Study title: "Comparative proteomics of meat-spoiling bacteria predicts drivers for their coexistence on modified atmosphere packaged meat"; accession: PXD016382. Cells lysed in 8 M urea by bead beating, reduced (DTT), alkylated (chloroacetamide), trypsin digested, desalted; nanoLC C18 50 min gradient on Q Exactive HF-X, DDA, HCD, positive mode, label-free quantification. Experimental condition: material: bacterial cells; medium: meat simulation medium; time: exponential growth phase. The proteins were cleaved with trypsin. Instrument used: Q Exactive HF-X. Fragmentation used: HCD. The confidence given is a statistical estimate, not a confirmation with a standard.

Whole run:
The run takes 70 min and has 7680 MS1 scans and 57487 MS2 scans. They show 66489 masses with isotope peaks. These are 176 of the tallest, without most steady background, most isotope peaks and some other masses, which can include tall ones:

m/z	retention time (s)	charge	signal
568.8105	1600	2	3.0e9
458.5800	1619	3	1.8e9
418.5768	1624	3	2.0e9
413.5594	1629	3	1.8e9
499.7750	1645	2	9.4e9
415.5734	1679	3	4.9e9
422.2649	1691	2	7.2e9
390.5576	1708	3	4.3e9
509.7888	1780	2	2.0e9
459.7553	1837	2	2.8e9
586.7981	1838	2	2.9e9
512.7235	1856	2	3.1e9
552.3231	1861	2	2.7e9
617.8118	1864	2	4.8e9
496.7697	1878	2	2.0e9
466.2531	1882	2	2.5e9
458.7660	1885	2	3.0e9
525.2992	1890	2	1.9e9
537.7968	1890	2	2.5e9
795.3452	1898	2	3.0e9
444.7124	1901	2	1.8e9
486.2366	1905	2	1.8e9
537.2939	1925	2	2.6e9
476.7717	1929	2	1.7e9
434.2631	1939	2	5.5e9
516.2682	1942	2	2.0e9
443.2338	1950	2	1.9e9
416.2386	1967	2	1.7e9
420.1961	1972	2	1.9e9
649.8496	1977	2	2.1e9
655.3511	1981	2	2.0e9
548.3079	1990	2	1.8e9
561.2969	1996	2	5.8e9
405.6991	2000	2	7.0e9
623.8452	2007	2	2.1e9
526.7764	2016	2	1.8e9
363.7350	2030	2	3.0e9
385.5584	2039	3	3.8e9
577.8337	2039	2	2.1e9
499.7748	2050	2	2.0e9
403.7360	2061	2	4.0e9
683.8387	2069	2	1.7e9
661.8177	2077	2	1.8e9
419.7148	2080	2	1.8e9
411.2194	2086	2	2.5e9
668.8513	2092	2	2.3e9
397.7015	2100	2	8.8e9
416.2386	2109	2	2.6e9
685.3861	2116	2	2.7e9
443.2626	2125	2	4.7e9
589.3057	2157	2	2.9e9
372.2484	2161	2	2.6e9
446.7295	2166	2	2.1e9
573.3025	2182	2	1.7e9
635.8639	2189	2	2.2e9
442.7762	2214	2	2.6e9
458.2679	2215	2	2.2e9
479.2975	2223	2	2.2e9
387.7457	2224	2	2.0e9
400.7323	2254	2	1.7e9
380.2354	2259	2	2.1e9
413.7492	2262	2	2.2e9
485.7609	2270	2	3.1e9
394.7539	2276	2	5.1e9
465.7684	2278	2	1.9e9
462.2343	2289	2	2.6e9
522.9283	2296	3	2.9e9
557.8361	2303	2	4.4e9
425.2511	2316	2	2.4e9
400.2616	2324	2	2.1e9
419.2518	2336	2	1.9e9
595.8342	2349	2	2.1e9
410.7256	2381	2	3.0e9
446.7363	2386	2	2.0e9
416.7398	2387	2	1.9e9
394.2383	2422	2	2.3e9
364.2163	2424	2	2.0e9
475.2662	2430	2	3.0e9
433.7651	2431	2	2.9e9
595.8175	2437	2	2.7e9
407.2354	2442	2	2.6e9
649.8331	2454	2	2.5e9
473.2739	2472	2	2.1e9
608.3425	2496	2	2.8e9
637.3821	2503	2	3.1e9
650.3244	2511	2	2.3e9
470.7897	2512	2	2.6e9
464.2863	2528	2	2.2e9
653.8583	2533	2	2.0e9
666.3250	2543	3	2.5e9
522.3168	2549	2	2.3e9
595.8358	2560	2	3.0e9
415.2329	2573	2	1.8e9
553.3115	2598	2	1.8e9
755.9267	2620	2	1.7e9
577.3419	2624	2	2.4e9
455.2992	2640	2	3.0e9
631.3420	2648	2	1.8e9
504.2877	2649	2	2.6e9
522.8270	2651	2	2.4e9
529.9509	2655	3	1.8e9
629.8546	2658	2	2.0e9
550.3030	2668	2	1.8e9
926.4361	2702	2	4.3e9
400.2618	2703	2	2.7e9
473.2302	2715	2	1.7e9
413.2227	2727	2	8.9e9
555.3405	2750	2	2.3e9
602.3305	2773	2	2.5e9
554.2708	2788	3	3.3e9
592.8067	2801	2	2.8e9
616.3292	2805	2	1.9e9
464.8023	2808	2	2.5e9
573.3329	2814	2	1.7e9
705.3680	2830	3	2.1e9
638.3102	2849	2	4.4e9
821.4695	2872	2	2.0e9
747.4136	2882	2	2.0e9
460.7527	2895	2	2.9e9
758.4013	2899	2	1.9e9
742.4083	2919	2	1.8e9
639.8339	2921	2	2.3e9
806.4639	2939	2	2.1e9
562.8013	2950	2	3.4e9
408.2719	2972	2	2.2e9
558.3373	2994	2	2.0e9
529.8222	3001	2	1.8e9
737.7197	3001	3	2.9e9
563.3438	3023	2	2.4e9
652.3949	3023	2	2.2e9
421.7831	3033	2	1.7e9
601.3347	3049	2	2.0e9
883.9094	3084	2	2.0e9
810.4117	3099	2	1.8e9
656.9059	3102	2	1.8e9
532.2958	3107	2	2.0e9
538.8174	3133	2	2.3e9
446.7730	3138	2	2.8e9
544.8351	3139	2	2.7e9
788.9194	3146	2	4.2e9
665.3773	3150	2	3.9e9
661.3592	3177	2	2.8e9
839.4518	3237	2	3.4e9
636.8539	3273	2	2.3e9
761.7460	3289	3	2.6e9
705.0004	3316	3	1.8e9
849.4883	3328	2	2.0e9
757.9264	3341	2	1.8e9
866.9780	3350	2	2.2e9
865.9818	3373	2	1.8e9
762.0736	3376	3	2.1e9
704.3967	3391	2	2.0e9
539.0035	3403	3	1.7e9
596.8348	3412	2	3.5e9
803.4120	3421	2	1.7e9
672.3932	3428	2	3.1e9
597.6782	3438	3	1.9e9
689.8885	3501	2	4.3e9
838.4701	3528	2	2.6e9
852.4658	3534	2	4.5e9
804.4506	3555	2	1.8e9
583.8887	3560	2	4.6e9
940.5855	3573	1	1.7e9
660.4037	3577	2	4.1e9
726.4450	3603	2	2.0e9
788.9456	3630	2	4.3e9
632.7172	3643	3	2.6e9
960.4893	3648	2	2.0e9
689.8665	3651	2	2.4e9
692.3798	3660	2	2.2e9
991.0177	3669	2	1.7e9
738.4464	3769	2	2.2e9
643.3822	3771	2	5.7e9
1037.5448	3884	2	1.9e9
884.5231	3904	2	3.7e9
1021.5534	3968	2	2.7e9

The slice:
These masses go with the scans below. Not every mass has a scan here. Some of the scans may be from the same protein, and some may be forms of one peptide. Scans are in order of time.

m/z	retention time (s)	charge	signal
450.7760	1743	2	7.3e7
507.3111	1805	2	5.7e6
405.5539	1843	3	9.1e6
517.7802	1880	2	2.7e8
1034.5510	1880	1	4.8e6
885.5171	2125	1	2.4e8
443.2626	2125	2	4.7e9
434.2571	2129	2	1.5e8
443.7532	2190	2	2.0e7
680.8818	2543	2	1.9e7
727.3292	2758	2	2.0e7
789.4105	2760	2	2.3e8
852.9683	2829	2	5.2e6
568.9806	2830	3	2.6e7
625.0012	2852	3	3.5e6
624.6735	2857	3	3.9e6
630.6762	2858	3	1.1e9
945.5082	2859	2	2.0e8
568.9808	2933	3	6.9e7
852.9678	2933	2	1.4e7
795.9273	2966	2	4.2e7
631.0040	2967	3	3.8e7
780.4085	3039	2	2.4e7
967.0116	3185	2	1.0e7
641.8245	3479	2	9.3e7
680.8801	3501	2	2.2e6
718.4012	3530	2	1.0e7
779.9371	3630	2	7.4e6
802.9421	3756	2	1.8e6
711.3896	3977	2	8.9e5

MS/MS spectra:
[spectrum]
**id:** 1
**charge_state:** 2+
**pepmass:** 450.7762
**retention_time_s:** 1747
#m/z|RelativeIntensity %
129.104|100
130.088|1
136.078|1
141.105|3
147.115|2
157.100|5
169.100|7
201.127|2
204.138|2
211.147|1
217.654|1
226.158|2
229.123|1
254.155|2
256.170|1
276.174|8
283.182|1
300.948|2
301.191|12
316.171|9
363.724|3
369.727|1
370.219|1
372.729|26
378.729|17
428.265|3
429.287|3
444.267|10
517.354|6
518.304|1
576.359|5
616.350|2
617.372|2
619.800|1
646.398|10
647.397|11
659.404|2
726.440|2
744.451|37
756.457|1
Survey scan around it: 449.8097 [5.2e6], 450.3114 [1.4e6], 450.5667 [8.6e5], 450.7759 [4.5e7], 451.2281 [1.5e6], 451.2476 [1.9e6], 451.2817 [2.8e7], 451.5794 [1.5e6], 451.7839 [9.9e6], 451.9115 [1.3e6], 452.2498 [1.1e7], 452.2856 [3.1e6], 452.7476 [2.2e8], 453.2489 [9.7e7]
Candidate peptides:
  [Carbamidomethyl]-VPAFKPGK	90%
From: HU family DNA-binding protein (hbs, A0A1D2JWY2)
Fragment matches: 129.104 (a1), 130.088 (y1-NH3), 141.105 (int(PA-CO)), 147.115 (y1), 157.100 (b1), 169.100 (int(PA)), 204.138 (y2), 226.158 (a2), 254.155 (b2), 276.174 (int(FK)), 283.182 (y3-H2O), 301.191 (y3), 316.171 (int(PAF)), 372.729 (y7++), 429.287 (y4), 444.267 (int(PAFK)), 576.359 (y5), 647.397 (y6), 744.451 (y7)

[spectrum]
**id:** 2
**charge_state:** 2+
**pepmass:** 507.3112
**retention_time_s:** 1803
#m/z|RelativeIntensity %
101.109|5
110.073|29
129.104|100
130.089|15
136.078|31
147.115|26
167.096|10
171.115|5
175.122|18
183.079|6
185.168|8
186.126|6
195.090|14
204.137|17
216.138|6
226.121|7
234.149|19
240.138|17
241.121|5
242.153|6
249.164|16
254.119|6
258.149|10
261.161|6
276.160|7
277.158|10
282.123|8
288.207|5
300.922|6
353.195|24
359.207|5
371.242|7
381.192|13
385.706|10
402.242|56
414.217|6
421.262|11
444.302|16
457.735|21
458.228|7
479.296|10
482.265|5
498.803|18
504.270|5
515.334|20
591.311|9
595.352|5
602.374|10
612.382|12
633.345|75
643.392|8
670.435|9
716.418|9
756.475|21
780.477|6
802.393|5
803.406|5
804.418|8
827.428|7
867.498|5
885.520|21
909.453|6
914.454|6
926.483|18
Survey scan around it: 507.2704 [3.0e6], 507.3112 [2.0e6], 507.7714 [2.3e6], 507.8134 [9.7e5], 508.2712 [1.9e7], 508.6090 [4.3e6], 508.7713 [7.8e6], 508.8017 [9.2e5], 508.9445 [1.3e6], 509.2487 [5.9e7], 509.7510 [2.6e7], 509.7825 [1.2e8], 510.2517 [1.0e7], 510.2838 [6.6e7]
Candidate peptides:
  KEIQIPASK	99%
From: HU family DNA-binding protein (hbs, A0A1D2JWY2)
Fragment matches: 101.109 (a1), 129.104 (y1-H2O), 130.089 (y1-NH3), 147.115 (y1), 216.138 (y2-H2O), 234.149 (y2), 240.138 (b2-H2O), 241.121 (b2-NH3), 249.164 (y5-H2O++), 258.149 (b2), 402.242 (y4), 482.265 (b4-NH3), 498.803 (prec-NH3++), 595.352 (b5-NH3), 612.382 (b5), 643.392 (y6), 756.475 (y7), 780.477 (b7), 885.520 (y8)

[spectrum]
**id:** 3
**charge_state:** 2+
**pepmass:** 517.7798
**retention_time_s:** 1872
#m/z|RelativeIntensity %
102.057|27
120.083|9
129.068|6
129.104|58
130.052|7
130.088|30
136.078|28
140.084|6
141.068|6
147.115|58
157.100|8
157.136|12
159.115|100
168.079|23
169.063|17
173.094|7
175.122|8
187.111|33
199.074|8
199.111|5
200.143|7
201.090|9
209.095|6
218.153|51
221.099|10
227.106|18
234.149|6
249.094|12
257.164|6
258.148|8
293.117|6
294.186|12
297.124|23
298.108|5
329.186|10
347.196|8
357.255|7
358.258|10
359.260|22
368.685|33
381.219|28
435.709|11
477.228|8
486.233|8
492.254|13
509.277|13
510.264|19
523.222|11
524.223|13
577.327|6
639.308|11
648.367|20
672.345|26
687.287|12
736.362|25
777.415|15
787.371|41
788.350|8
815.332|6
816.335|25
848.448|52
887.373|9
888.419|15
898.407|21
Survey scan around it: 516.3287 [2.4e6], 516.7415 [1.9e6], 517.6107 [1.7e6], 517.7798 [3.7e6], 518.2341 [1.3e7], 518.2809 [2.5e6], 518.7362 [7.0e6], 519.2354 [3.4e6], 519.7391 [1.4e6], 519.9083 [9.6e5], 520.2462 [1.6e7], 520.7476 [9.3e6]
Candidate peptides:
  SVAEATELSK	99%
From: HU family DNA-binding protein (hbs, A0A1D2JWY2)
Fragment matches: 102.057 (imm E), 129.104 (y1-H2O), 130.088 (y1-NH3), 147.115 (y1), 159.115 (a2), 187.111 (b2), 234.149 (y2), 258.148 (b3), 577.327 (y5), 648.367 (y6), 777.415 (y7), 848.448 (y8)

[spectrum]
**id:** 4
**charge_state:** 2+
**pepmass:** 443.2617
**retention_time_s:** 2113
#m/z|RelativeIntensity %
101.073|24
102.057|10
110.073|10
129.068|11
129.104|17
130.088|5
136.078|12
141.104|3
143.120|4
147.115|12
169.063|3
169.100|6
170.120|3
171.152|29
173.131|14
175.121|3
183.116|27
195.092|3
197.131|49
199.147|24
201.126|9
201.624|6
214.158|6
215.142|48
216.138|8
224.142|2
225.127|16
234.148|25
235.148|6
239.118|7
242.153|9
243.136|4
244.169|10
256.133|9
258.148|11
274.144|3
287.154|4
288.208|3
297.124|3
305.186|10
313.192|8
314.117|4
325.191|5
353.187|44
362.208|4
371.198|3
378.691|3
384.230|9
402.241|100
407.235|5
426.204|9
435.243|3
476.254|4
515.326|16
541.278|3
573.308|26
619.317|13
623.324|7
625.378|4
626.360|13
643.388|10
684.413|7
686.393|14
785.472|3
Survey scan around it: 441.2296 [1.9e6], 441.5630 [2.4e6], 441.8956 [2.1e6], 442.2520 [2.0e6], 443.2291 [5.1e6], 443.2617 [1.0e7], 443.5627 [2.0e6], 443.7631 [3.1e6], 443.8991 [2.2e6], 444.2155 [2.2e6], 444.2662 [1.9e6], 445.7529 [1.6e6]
Relative to scan 2, the neutral mass is about 128.10 Da lighter. Recurring here: that scan's y1, y2, y4 and y6.
Candidate peptides:
  EIQIPASK	99%
From: HU family DNA-binding protein (hbs, A0A1D2JWY2)
Fragment matches: 101.073 (imm Q), 102.057 (a1), 129.104 (y1-H2O), 130.088 (y1-NH3), 141.104 (int(PA-CO)), 147.115 (y1), 169.100 (int(PA)), 201.624 (y4++), 214.158 (int(IQ-CO)), 215.142 (a2), 216.138 (y2-H2O), 225.127 (b2-H2O), 234.148 (y2), 242.153 (int(IQ)), 243.136 (b2), 256.133 (int(PAS)), 305.186 (y3), 313.192 (y6-H2O++), 353.187 (b3-H2O), 371.198 (b3), 384.230 (y4-H2O), 402.241 (y4), 515.326 (y5), 625.378 (y6-H2O), 626.360 (y6-NH3), 643.388 (y6)

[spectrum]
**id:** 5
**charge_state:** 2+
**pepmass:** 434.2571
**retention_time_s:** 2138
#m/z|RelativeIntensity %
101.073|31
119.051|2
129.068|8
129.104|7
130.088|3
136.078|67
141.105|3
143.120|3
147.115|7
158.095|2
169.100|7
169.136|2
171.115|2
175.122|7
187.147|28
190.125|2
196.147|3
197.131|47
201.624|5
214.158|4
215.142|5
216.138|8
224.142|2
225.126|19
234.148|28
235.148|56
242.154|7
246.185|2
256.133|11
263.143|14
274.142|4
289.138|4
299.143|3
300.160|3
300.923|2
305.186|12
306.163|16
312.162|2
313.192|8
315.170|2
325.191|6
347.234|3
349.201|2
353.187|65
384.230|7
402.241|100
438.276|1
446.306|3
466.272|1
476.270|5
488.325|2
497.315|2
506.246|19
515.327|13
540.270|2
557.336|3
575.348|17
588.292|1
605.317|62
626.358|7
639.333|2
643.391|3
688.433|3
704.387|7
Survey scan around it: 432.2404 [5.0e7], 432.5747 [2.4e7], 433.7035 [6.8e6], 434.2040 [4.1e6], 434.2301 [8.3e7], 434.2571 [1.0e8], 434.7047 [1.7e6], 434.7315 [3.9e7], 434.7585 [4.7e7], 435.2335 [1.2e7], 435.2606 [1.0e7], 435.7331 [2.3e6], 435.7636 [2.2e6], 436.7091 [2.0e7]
Compared with scan 4, this peptide measures about 18.01 Da lighter. Recurring here: that scan's y1, y2, y3, y4, y4++, y5 and y6. Moved by the same mass: scan 4's b2 to 225.126, b3 to 353.187.
Candidate peptides:
  [Glu->pyro-Glu]-EIQIPASK	75%
From: HU family DNA-binding protein (hbs, A0A1D2JWY2), if the peptide is right
Fragment matches: 101.073 (imm Q), 129.104 (y1-H2O), 130.088 (y1-NH3), 141.105 (int(PA-CO)), 147.115 (y1), 169.100 (int(PA)), 197.131 (a2), 201.624 (y4++), 214.158 (int(IQ-CO)), 216.138 (y2-H2O), 225.126 (b2), 234.148 (y2), 242.154 (int(IQ)), 256.133 (int(PAS)), 305.186 (y3), 313.192 (y6-H2O++), 325.191 (a3), 353.187 (b3), 384.230 (y4-H2O), 402.241 (y4), 438.276 (a4), 466.272 (b4), 497.315 (y5-H2O), 515.327 (y5), 626.358 (y6-NH3), 643.391 (y6)

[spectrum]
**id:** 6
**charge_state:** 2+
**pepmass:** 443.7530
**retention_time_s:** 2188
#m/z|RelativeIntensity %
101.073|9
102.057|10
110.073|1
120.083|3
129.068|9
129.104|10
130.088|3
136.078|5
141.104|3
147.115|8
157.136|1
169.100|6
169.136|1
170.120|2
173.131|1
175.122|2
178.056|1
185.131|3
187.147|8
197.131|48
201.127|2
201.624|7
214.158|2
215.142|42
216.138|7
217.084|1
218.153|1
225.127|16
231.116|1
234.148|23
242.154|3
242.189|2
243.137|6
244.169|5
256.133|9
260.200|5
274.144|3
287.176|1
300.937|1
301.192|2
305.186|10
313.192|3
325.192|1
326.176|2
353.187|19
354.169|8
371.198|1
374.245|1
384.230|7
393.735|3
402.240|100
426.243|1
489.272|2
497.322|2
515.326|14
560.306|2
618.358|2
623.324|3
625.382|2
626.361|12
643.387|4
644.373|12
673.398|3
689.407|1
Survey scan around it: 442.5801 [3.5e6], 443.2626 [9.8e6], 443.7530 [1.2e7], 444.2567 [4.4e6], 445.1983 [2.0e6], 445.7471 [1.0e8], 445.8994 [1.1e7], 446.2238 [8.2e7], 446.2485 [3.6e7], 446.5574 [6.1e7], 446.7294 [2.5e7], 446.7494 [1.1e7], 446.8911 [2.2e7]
Candidate peptides:
  EIQIPASK selected as M+1	80%
  EIQ[Deamidated]IPASK	10%
The 1 Da shift has two readings: isotope or deamidation.
From: HU family DNA-binding protein (hbs, A0A1D2JWY2)
Fragment matches (top candidate): 101.073 (imm Q), 102.057 (a1), 129.104 (y1-H2O), 130.088 (y1-NH3), 141.104 (int(PA-CO)), 147.115 (y1), 169.100 (int(PA)), 201.624 (y4++), 214.158 (int(IQ-CO)), 215.142 (a2), 216.138 (y2-H2O), 225.127 (b2-H2O), 234.148 (y2), 242.154 (int(IQ)), 243.137 (b2), 256.133 (int(PAS)), 287.176 (y3-H2O), 305.186 (y3), 313.192 (y6-H2O++), 353.187 (b3-H2O), 354.169 (b3-NH3), 371.198 (b3), 384.230 (y4-H2O), 402.240 (y4), 515.326 (y5), 625.382 (y6-H2O), 626.361 (y6-NH3), 643.387 (y6)

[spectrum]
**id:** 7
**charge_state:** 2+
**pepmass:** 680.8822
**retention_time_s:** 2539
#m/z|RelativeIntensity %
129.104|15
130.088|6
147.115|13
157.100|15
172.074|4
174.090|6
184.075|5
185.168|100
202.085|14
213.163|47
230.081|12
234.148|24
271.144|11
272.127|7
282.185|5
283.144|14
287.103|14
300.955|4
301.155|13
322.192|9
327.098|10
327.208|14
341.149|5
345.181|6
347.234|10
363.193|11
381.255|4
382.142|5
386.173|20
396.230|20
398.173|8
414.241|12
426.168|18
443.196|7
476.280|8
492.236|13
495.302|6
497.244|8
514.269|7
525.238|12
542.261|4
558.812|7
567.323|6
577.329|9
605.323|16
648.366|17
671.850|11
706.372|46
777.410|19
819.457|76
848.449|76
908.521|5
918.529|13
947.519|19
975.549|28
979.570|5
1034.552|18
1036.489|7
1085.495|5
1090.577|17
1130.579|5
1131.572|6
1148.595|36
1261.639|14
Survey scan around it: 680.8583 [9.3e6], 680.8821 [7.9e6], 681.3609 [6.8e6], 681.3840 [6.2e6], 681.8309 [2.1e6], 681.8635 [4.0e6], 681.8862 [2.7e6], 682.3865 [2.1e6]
Compared with scan 3, this peptide measures about 326.20 Da heavier. Recurring here: that scan's y1, y2, y5, y6, y7 and y8.
Candidate peptides:
  LVNSVAEATELSK	99%
From: HU family DNA-binding protein (hbs, A0A1D2JWY2)
Fragment matches: 129.104 (y1-H2O), 130.088 (y1-NH3), 147.115 (y1), 174.090 (int(NS-CO)), 184.075 (int(NS-H2O)), 185.168 (a2), 202.085 (int(NS)), 213.163 (b2), 234.148 (y2), 272.127 (int(AEA)), 283.144 (int(VNS-H2O)), 301.155 (int(VNS)), 327.208 (b3), 347.234 (y3), 396.230 (b4-H2O), 414.241 (b4), 476.280 (y4), 495.302 (b5-H2O), 567.323 (b6-NH3), 577.329 (y5), 648.366 (y6), 777.410 (y7), 848.449 (y8), 947.519 (y9), 1034.552 (y10), 1130.579 (y11-H2O), 1131.572 (y11-NH3), 1148.595 (y11)

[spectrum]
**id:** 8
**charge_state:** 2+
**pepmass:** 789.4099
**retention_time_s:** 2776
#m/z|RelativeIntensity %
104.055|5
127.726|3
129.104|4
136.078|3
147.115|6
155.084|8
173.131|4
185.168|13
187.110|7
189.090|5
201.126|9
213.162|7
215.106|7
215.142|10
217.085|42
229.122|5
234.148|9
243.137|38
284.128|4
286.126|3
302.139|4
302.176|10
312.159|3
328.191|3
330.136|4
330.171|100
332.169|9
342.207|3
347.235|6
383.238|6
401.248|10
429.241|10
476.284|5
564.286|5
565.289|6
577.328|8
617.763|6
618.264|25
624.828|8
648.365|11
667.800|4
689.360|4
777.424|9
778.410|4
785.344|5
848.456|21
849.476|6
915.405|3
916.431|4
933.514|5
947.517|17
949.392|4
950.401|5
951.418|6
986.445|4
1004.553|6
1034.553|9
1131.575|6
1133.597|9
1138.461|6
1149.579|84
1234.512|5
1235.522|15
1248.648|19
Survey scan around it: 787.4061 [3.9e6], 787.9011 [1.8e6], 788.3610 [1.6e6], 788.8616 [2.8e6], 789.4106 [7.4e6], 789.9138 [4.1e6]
Compared with scan 7, this peptide measures about 217.06 Da heavier. Shared peaks include scan 7's y1, y2, y3, y5, y6, y8, y9 and y10.
Candidate peptides:
  TDLVN[Deamidated]SVAEATELSK	99%
From: HU family DNA-binding protein (hbs, A0A1D2JWY2)
Fragment matches: 129.104 (y1-H2O), 147.115 (y1), 173.131 (int(LS-CO)), 185.168 (int(LV-CO)), 187.110 (int(SV)), 189.090 (a2), 201.126 (int(LS)), 213.162 (int(LV)), 215.106 (int(VN[Deamidated])), 215.142 (int(EL-CO)), 217.085 (b2), 229.122 (int(DL)), 234.148 (y2), 243.137 (int(EL)), 284.128 (int(VN[Deamidated]S-H2O)), 302.139 (int(VN[Deamidated]S)), 302.176 (a3), 312.159 (b3-H2O), 328.191 (int(DLV)), 330.171 (b3), 347.235 (y3), 401.248 (a4), 429.241 (b4), 577.328 (y5), 624.828 (y12++), 648.365 (y6), 848.456 (y8), 947.517 (y9), 1034.553 (y10), 1131.575 (y11-H2O), 1149.579 (y11), 1248.648 (y12)

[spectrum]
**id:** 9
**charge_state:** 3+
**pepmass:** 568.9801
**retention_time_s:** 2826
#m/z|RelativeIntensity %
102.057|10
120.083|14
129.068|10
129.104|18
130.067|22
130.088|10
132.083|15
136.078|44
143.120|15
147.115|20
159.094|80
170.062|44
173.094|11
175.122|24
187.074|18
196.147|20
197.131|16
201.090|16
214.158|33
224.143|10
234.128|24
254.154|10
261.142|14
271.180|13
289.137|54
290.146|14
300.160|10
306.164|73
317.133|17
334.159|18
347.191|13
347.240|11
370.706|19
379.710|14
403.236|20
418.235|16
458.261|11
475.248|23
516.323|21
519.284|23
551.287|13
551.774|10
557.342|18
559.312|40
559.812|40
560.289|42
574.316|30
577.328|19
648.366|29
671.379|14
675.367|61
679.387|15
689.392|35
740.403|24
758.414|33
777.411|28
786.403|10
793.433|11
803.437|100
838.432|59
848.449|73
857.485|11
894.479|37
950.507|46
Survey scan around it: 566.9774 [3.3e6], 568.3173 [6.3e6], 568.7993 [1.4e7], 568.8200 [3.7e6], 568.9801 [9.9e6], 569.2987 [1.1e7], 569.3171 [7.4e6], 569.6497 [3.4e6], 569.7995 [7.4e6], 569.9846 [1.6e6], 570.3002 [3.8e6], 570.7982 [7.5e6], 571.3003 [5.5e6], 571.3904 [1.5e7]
Relative to scan 7, the neutral mass is about 344.17 Da heavier. The peaks in common include that scan's y1, y5, y6, y7 and y8. Moved by the same mass: that scan's b2 to 557.342 (b5 here), b3 to 671.379 (b6 here), b4 to 758.414 (b7 here).
Candidate peptides:
  KTDLVNSVAEATELSK	99%
From: HU family DNA-binding protein (hbs, A0A1D2JWY2)
Fragment matches: 102.057 (imm E), 129.104 (y1-H2O), 130.088 (y1-NH3), 147.115 (y1), 173.094 (b3++), 300.160 (int(VAE)), 370.706 (b7-H2O++), 379.710 (b7++), 557.342 (b5), 559.312 (y5-H2O), 577.328 (y5), 648.366 (y6), 671.379 (b6), 740.403 (b7-H2O), 758.414 (b7), 777.411 (y7), 848.449 (y8), 857.485 (b8)

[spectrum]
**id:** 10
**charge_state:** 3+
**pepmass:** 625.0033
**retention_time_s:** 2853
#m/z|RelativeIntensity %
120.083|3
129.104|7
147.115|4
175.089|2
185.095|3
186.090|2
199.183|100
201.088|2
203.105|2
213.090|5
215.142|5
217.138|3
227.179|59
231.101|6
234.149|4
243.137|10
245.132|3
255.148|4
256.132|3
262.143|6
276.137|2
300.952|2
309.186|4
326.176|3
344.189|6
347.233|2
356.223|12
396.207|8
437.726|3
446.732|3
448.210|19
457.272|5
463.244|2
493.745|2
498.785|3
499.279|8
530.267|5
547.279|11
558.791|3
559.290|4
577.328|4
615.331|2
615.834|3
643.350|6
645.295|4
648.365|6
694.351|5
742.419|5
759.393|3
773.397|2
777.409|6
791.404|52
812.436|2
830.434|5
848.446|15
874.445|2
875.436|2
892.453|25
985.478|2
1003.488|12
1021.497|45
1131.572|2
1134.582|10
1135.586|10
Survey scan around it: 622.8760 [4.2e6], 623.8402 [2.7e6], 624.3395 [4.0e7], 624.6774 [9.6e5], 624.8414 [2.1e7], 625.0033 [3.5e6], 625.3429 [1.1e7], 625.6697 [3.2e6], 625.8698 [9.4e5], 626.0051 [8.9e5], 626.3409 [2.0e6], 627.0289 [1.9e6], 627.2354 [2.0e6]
Relative to scan 9, this peptide measures about 168.07 Da heavier. Recurring here: scan 9's y1, y5, y6, y7 and y8.
Candidate peptides:
  ANKTDLVN[Ammonia-loss]SVAEATELSK	70%
From: HU family DNA-binding protein (hbs, A0A1D2JWY2), if the peptide is right
Fragment matches: 129.104 (y1-H2O), 147.115 (y1), 186.090 (b2), 234.149 (y2), 347.233 (y3), 530.267 (b5), 577.328 (y5), 643.350 (b6), 648.365 (y6), 742.419 (b7), 759.393 (y7-H2O), 777.409 (y7), 830.434 (y8-H2O), 848.446 (y8), 1131.572 (y11)

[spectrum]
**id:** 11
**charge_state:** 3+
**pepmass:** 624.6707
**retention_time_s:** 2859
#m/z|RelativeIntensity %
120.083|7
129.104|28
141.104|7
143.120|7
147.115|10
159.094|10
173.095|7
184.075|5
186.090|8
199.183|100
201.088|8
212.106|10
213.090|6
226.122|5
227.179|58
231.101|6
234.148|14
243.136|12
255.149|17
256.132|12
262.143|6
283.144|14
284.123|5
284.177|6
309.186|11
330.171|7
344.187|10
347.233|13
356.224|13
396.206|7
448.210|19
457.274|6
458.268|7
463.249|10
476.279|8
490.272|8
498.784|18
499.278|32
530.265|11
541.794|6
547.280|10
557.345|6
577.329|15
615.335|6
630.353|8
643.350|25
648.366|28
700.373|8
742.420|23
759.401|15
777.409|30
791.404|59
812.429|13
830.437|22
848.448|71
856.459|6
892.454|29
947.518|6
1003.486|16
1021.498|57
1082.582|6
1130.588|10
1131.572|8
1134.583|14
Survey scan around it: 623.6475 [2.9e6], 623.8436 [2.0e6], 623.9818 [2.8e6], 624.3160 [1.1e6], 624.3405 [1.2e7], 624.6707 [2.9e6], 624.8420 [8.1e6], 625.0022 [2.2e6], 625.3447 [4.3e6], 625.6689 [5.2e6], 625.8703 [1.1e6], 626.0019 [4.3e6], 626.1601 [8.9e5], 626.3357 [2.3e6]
Relative to scan 9, this peptide measures about 167.07 Da heavier. Recurring here: scan 9's y1, y5, y6, y7 and y8. Shifted by that mass, divided by the ion's charge: that scan's b7++ to 463.249 (b9++ here).
Candidate peptides:
  ANKTDLVNS[Dehydrated]VAEATELSK	90%
From: HU family DNA-binding protein (hbs, A0A1D2JWY2)
Fragment matches: 129.104 (y1-H2O), 147.115 (y1), 186.090 (b2), 234.148 (y2), 283.144 (int(VNS[Dehydrated])), 330.171 (int(TDL)), 344.187 (int(TEL)), 347.233 (y3), 458.268 (y4-H2O), 463.249 (b9++), 476.279 (y4), 530.265 (b5), 577.329 (y5), 615.335 (y12++), 630.353 (y6-H2O), 643.350 (b6), 648.366 (y6), 742.420 (b7), 759.401 (y7-H2O), 777.409 (y7), 830.437 (y8-H2O), 848.448 (y8), 856.459 (b8), 947.518 (y9), 1130.588 (y11)

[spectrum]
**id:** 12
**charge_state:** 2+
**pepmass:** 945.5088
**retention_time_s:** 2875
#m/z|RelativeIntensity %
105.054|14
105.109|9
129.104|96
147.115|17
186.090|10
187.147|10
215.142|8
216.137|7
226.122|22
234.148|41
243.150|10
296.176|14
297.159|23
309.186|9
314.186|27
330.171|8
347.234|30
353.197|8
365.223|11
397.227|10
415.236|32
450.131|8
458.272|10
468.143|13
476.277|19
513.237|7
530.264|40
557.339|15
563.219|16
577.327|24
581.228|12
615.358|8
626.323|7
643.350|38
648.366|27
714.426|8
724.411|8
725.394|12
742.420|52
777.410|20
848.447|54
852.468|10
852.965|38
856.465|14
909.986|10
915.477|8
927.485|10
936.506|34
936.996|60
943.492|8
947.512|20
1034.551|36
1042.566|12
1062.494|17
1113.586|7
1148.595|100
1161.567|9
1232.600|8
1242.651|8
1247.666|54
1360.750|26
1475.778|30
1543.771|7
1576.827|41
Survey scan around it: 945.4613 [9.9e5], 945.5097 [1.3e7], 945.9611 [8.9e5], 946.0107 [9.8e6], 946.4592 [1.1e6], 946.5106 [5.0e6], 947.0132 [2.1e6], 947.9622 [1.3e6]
Compared with scan 11, this peptide measures about 18.01 Da heavier. The peaks in common include scan 11's y2, y3, y4, y5, y6, y7, y8 and y9. Shifted by that mass: that scan's y11 to 1148.595.
Candidate peptides:
  ANKTDLVNSVAEATELSK	99%
From: HU family DNA-binding protein (hbs, A0A1D2JWY2)
Fragment matches: 129.104 (y1-H2O), 147.115 (y1), 186.090 (b2), 216.137 (y2-H2O), 234.148 (y2), 243.150 (int(NK)), 296.176 (b3-H2O), 297.159 (b3-NH3), 314.186 (b3), 330.171 (int(TDL)), 347.234 (y3), 397.227 (b4-H2O), 415.236 (b4), 458.272 (y4-H2O), 476.277 (y4), 513.237 (b5-NH3), 530.264 (b5), 577.327 (y5), 615.358 (a6), 626.323 (b6-NH3), 643.350 (b6), 648.366 (y6), 714.426 (a7), 724.411 (b7-H2O), 725.394 (b7-NH3), 742.420 (b7), 777.410 (y7), 848.447 (y8), 852.965 (y16++), 856.465 (b8), 909.986 (y17++), 936.506 (prec-H2O++), 936.996 (prec-NH3++), 943.492 (b9), 947.512 (y9), 1034.551 (y10), 1042.566 (b10), 1148.595 (y11), 1242.651 (b12), 1247.666 (y12), 1360.750 (y13), 1475.778 (y14), 1543.771 (b15), 1576.827 (y15)

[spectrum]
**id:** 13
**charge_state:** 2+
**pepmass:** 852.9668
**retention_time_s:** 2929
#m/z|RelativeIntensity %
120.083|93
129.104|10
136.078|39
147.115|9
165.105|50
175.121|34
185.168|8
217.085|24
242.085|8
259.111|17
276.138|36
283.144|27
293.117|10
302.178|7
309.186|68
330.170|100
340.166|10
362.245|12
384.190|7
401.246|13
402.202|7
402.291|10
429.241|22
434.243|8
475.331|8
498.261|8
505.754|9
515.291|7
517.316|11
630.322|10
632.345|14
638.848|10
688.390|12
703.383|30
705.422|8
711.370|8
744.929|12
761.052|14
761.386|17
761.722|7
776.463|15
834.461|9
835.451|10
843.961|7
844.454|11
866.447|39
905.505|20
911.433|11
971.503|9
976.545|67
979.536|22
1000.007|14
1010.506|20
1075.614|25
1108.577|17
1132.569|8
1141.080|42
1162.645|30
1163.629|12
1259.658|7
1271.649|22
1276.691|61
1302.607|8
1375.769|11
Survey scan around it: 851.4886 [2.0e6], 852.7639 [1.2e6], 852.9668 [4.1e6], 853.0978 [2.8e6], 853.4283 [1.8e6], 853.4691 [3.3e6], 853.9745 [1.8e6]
Against scan 8, this peptide measures about 127.11 Da heavier. The peaks in common include that scan's b2, b3, b4 and y1. Moved by the same mass, divided by the ion's charge: that scan's y11 to 1276.691 (y12 here), y12 to 1375.769 (y13 here), y12++ to 688.390 (y13++ here).
Candidate peptides:
  TDLVNSVAEATELSKK	99%
From: HU family DNA-binding protein (hbs, A0A1D2JWY2)
Fragment matches: 129.104 (y1-H2O), 147.115 (y1), 217.085 (b2), 302.178 (a3), 330.170 (b3), 362.245 (y3), 401.246 (a4), 429.241 (b4), 475.331 (y4), 630.322 (b6), 638.848 (y12++), 688.390 (y13++), 705.422 (y6), 744.929 (y14++), 776.463 (y7), 843.961 (prec-H2O++), 844.454 (prec-NH3++), 905.505 (y8), 976.545 (y9), 1075.614 (y10), 1162.645 (y11), 1259.658 (y12-NH3), 1276.691 (y12), 1375.769 (y13)
Likely interfering peptide: FQPGQGPATTSNVYELYADDVKR, charge 3, m/z 852.76; its peaks: 175.121 (y1), 276.138 (b2), 402.291 (y3), 517.316 (y4), 632.345 (y5), 703.383 (y6), 866.447 (y7), 979.536 (y8), 1108.577 (y9), 1271.649 (y10)

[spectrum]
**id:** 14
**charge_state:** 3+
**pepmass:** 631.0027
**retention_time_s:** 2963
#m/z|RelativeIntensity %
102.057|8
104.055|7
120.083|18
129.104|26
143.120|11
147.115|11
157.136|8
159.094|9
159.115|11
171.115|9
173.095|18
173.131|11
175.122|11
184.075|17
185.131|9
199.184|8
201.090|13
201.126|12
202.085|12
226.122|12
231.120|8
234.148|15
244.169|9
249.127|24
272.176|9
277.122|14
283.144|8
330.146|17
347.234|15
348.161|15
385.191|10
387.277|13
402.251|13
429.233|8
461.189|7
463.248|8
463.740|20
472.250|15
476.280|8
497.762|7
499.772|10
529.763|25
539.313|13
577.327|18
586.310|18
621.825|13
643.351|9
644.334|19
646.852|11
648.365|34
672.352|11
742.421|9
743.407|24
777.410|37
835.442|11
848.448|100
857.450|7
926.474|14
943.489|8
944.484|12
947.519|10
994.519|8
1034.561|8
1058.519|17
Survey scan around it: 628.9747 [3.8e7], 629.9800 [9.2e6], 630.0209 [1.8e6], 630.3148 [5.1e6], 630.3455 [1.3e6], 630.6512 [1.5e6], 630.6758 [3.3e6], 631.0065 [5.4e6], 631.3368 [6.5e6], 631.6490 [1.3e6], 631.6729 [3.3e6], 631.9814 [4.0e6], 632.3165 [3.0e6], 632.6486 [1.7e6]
Against scan 12, this peptide measures about 0.98 Da heavier. Shared peaks include that scan's y3, y4, y5, y6, y7, y8, y9 and y10. Moved by the same mass: that scan's b6 to 644.334, b7 to 743.407, b8 to 857.450, b9 to 944.484.
Candidate peptides:
  AN[Deamidated]KTDLVNSVAEATELSK	70%
  ANKTDLVN[Deamidated]SVAEATELSK	25%
Same sequence; the site is what is uncertain.
From: HU family DNA-binding protein (hbs, A0A1D2JWY2)
Fragment matches (top candidate): 102.057 (imm E), 129.104 (y1-H2O), 147.115 (y1), 234.148 (y2), 347.234 (y3), 463.740 (b9-H2O++), 476.280 (y4), 577.327 (y5), 644.334 (b6), 648.365 (y6), 743.407 (b7), 777.410 (y7), 848.448 (y8), 857.450 (b8), 926.474 (b9-H2O), 944.484 (b9), 947.519 (y9), 1034.561 (y10)

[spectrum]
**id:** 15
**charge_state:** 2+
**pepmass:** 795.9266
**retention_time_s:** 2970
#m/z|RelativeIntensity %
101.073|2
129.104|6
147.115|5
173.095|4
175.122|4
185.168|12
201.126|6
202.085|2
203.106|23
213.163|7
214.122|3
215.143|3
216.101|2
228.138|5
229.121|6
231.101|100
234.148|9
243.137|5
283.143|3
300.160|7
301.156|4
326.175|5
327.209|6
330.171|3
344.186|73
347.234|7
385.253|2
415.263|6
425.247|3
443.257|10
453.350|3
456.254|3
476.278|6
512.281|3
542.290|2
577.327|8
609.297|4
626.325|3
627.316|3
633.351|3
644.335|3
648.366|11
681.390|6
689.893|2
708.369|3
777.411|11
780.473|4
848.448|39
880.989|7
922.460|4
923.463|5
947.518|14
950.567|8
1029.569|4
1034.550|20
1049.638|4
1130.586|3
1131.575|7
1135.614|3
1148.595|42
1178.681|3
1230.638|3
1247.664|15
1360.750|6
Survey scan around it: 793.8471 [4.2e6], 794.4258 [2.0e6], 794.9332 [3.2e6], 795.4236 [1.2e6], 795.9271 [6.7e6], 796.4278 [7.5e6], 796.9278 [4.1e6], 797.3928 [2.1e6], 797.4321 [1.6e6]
Candidate peptides: none found

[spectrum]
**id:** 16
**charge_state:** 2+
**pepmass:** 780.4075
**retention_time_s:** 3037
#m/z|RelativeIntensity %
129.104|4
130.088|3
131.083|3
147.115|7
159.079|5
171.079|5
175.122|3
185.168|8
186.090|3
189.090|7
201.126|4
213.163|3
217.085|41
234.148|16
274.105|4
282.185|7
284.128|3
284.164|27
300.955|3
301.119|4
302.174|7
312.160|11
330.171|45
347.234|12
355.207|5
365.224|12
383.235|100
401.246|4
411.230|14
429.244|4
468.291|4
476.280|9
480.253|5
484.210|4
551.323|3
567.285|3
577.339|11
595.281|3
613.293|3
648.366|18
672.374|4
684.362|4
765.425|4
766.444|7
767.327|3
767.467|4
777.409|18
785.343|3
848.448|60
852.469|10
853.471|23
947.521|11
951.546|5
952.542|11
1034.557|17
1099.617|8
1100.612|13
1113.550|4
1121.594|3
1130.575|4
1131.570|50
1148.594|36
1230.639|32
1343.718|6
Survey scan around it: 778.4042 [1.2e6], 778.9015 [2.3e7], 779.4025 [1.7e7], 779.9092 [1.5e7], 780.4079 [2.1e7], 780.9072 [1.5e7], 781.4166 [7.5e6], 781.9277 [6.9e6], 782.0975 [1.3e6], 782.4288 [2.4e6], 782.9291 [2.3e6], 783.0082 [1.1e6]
Against scan 8, the neutral mass is about 18.00 Da lighter. Shared peaks include scan 8's b4, y1, y2, y3, y6, y8, y9 and y10. Moved by the same mass: that scan's y11 to 1131.570, y12 to 1230.639.
Candidate peptides:
  TDLVN[Ammonia-loss]SVAEATELSK	75%
From: HU family DNA-binding protein (hbs, A0A1D2JWY2), if the peptide is right
Fragment matches: 129.104 (y1-H2O), 130.088 (y1-NH3), 147.115 (y1), 185.168 (int(LV-CO)), 189.090 (a2), 201.126 (int(LS)), 213.163 (int(LV)), 217.085 (b2), 234.148 (y2), 284.128 (int(VN[Ammonia-loss]S)), 302.174 (a3), 312.160 (b3-H2O), 330.171 (b3), 347.234 (y3), 401.246 (a4), 411.230 (b4-H2O), 429.244 (b4), 476.280 (y4), 595.281 (b6-H2O), 613.293 (b6), 648.366 (y6), 777.409 (y7), 848.448 (y8), 947.521 (y9), 1034.557 (y10), 1113.550 (y11-H2O), 1131.570 (y11), 1230.639 (y12), 1343.718 (y13)

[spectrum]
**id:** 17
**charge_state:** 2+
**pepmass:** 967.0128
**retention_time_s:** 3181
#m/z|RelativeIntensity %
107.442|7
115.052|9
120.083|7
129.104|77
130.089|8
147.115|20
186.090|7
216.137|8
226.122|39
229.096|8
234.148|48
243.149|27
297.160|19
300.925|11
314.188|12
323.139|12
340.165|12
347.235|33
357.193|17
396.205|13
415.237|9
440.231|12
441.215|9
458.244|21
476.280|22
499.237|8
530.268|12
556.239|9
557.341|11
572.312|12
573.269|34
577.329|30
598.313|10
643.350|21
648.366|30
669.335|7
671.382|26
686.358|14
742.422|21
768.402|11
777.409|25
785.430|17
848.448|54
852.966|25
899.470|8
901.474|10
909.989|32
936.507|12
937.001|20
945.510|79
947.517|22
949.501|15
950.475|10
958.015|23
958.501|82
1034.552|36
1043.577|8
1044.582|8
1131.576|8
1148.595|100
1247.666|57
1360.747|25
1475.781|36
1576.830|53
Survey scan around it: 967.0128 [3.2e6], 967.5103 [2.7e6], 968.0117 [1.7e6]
Relative to scan 12, the neutral mass is about 43.01 Da heavier. The peaks in common include that scan's y10, y11, y12, y13, y14, y15, y16++ and y17++. Moved by the same mass: scan 12's b2 to 229.096, b3 to 357.193, b4 to 458.244, b5 to 573.269, b6 to 686.358.
Candidate peptides:
  [Carbamyl]-ANKTDLVNSVAEATELSK	90%
From: HU family DNA-binding protein (hbs, A0A1D2JWY2)
Fragment matches: 115.052 (b1), 129.104 (y1-H2O), 130.089 (y1-NH3), 147.115 (y1), 216.137 (y2-H2O), 229.096 (b2), 234.148 (y2), 243.149 (int(NK)), 340.165 (b3-NH3), 347.235 (y3), 357.193 (b3), 440.231 (b4-H2O), 441.215 (b4-NH3), 458.244 (b4), 476.280 (y4), 556.239 (b5-NH3), 573.269 (b5), 577.329 (y5), 648.366 (y6), 669.335 (b6-NH3), 686.358 (b6), 768.402 (b7-NH3), 777.409 (y7), 785.430 (b7), 848.448 (y8), 852.966 (y16++), 899.470 (b8), 901.474 (y17-NH3++), 909.989 (y17++), 947.517 (y9), 958.015 (prec-H2O++), 958.501 (prec-NH3++), 1034.552 (y10), 1131.576 (y11-NH3), 1148.595 (y11), 1247.666 (y12), 1360.747 (y13), 1475.781 (y14), 1576.830 (y15)

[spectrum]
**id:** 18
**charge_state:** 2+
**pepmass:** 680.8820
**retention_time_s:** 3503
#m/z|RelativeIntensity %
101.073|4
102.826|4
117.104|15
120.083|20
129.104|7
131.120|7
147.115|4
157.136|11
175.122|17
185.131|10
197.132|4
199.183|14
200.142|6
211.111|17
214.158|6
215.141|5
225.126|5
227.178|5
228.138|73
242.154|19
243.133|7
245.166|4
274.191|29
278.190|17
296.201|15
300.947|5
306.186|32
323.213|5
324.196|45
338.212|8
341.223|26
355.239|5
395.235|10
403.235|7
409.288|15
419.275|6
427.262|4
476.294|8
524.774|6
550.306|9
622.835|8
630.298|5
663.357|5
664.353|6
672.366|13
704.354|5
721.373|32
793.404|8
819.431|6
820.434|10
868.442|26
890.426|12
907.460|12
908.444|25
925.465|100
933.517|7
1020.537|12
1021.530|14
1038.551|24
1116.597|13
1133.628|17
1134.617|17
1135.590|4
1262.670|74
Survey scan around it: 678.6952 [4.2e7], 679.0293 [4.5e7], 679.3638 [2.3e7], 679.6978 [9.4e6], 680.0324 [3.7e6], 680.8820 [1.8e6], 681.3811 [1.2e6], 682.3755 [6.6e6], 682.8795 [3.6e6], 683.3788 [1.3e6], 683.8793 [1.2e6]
Candidate peptides: not identified

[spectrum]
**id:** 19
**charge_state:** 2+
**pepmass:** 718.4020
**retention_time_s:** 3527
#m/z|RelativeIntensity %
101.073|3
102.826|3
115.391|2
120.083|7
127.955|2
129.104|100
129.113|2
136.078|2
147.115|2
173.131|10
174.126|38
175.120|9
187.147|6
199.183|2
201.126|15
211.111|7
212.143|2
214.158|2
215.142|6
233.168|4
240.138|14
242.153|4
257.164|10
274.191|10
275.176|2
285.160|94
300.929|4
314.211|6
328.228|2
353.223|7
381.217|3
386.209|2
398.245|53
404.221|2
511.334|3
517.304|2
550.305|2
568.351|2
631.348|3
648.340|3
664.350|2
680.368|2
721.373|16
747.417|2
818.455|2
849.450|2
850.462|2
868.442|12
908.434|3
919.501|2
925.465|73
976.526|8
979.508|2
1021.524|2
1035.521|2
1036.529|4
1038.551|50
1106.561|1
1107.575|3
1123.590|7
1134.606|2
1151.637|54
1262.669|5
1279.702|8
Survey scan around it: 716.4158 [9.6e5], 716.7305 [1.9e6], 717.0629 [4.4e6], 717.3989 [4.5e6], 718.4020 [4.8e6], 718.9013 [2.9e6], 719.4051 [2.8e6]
Candidate peptides:
  [Carbamidomethyl]-VQLIGFGNFEVR	85%
From: HU family DNA-binding protein (hbs, A0A1D2JWY2)
Fragment matches: 101.073 (imm Q), 120.083 (imm F), 129.104 (a1), 175.120 (y1), 214.158 (int(QL-CO)), 242.153 (int(QL)), 257.164 (a2), 274.191 (y2), 285.160 (b2), 381.217 (b3-NH3), 386.209 (y3-NH3), 398.245 (b3), 511.334 (b4), 550.305 (y4), 568.351 (b5), 631.348 (y11-H2O++), 664.350 (y5), 721.373 (y6), 868.442 (y7), 908.434 (y8-NH3), 925.465 (y8), 1021.524 (y9-NH3), 1038.551 (y9), 1134.606 (y10-NH3), 1151.637 (y10), 1262.669 (y11-NH3), 1279.702 (y11)

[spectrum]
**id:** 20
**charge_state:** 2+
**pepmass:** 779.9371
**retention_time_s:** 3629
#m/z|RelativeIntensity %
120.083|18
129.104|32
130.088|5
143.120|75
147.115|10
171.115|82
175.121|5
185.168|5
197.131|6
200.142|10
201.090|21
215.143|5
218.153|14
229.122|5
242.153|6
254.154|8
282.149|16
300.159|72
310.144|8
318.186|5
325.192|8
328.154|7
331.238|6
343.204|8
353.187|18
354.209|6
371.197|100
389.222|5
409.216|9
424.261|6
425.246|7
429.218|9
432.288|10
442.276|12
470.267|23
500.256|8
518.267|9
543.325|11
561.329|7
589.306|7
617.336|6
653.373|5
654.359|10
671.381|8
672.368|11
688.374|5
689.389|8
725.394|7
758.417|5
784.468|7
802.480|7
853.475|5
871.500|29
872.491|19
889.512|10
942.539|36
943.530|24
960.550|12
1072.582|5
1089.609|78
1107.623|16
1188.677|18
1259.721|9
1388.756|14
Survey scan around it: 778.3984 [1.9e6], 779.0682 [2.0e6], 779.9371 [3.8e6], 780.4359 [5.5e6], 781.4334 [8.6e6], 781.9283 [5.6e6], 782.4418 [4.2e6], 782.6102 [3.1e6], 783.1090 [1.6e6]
Candidate peptides:
  AVEAVFAS[Dehydrated]IQETLAK	80%
  AVEAVFASIQE[Dehydrated]TLAK	5%
Same sequence; the site is what is uncertain.
From: HU family DNA-binding protein (hbs, A0A1D2JWY2)
Fragment matches (top candidate): 120.083 (imm F), 129.104 (y1-H2O), 130.088 (y1-NH3), 143.120 (a2), 147.115 (y1), 171.115 (b2), 197.131 (int(TL-H2O)), 200.142 (y2-H2O), 201.090 (int(EA)), 215.143 (int(TL)), 218.153 (y2), 229.122 (int(VE)), 242.153 (int(IQ)), 254.154 (int(AS[Dehydrated]I)), 282.149 (b3-H2O), 300.159 (b3), 318.186 (int(AVF)), 331.238 (y3), 343.204 (a4), 353.187 (b4-H2O), 371.197 (b4), 389.222 (int(AVFA)), 432.288 (y4), 470.267 (b5), 543.325 (y5-H2O), 561.329 (y5), 617.336 (b6), 671.381 (y6-H2O), 672.368 (y6-NH3), 688.374 (b7), 689.389 (y6), 784.468 (y7-H2O), 802.480 (y7), 871.500 (y8), 942.539 (y9), 1072.582 (y10-NH3), 1089.609 (y10), 1188.677 (y11), 1259.721 (y12), 1388.756 (y13)

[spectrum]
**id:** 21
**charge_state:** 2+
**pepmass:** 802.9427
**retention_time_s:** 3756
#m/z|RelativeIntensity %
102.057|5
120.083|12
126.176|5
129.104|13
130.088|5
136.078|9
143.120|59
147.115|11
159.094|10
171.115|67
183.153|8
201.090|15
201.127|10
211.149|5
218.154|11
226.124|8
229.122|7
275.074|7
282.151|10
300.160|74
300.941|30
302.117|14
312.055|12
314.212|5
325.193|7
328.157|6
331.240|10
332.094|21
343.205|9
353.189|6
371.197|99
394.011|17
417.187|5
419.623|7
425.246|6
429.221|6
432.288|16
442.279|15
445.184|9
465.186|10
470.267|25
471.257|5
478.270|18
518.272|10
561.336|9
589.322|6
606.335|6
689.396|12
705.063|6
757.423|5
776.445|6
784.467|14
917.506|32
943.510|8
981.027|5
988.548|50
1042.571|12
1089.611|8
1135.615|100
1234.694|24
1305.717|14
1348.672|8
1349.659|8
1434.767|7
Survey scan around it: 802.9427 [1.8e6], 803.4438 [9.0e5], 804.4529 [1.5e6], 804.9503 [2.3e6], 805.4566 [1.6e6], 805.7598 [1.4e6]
Candidate peptides:
  AVEAVFAS[Formyl]IQETLAK	90%
From: HU family DNA-binding protein (hbs, A0A1D2JWY2)
Fragment matches: 102.057 (imm E), 120.083 (imm F), 129.104 (y1-H2O), 130.088 (y1-NH3), 143.120 (a2), 147.115 (y1), 171.115 (b2), 201.090 (int(EA)), 201.127 (y2-NH3), 218.154 (y2), 229.122 (int(VE)), 282.151 (b3-H2O), 300.160 (b3), 314.212 (y3-NH3), 331.240 (y3), 343.205 (a4), 353.189 (b4-H2O), 371.197 (b4), 432.288 (y4), 470.267 (b5), 561.336 (y5), 689.396 (y6), 784.467 (y7-H2O), 917.506 (y8), 988.548 (y9), 1135.615 (y10), 1234.694 (y11), 1305.717 (y12), 1434.767 (y13)

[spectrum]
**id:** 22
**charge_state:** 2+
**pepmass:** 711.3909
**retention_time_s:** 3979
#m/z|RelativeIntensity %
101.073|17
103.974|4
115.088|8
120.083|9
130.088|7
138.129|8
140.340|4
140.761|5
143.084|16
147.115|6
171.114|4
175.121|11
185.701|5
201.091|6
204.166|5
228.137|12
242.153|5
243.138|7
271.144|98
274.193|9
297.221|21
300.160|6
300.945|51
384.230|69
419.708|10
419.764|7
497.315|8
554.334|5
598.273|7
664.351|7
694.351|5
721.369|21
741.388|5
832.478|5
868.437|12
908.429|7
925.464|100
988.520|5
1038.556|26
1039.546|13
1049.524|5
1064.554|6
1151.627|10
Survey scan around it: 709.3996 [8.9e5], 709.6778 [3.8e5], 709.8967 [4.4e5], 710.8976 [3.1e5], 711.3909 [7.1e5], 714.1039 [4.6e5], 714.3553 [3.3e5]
Against scan 19, this peptide measures about 14.02 Da lighter. Recurring here: scan 19's y1, y2, y5, y6, y7, y8, y9 and y10. Shifted by that mass: that scan's b2 to 271.144, b3 to 384.230, b4 to 497.315, b5 to 554.334.
Candidate peptides:
  [Carbamyl]-VQLIGFGNFEVR	90%
From: HU family DNA-binding protein (hbs, A0A1D2JWY2)
Fragment matches: 101.073 (imm Q), 115.088 (a1), 120.083 (imm F), 143.084 (b1), 171.114 (int(IG)), 175.121 (y1), 242.153 (int(QL)), 271.144 (b2), 274.193 (y2), 384.230 (b3), 497.315 (b4), 554.334 (b5), 664.351 (y5), 721.369 (y6), 868.437 (y7), 908.429 (y8-NH3), 925.464 (y8), 1038.556 (y9), 1151.627 (y10)

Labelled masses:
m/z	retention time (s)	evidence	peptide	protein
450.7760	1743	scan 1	[Carbamidomethyl]-VPAFKPGK	hbs
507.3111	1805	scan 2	KEIQIPASK	hbs
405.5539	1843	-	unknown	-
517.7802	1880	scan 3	SVAEATELSK	hbs
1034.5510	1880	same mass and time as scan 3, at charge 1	SVAEATELSK	hbs
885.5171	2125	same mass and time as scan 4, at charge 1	EIQIPASK	hbs
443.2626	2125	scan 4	EIQIPASK	hbs
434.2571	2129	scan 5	[Glu->pyro-Glu]-EIQIPASK (uncertain)	hbs, if the peptide is right
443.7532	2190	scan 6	EIQIPASK selected as M+1 (uncertain)	hbs
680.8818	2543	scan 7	LVNSVAEATELSK	hbs
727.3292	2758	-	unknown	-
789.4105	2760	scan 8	TDLVN[Deamidated]SVAEATELSK	hbs
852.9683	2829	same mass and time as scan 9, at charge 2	KTDLVNSVAEATELSK	hbs
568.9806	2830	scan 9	KTDLVNSVAEATELSK	hbs
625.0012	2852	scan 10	ANKTDLVN[Ammonia-loss]SVAEATELSK (uncertain)	hbs, if the peptide is right
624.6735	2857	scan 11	ANKTDLVNS[Dehydrated]VAEATELSK	hbs
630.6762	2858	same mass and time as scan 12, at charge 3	ANKTDLVNSVAEATELSK	hbs
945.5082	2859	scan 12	ANKTDLVNSVAEATELSK	hbs
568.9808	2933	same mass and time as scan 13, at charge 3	TDLVNSVAEATELSKK	hbs
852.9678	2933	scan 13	TDLVNSVAEATELSKK	hbs
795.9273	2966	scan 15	unknown	-
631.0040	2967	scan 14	AN[Deamidated]KTDLVNSVAEATELSK (site uncertain)	hbs
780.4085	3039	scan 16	TDLVN[Ammonia-loss]SVAEATELSK (uncertain)	hbs, if the peptide is right
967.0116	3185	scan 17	[Carbamyl]-ANKTDLVNSVAEATELSK	hbs
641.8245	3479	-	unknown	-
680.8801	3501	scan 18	unknown	-
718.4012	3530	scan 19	[Carbamidomethyl]-VQLIGFGNFEVR	hbs
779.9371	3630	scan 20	AVEAVFAS[Dehydrated]IQETLAK (site uncertain)	hbs
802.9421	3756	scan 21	AVEAVFAS[Formyl]IQETLAK	hbs
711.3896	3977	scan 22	[Carbamyl]-VQLIGFGNFEVR	hbs

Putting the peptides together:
- Scans 1, 2, 3, 4, 6, 7, 8, 9, 11, 12, 13, 14, 17, 19, 20, 21 and 22: 11 peptides of HU family DNA-binding protein (hbs, A0A1D2JWY2). These scans cover residues 2-20, 25-39, 43-54 and 68-84 of its 91 residues. Scans 5, 10 and 16 may belong here too.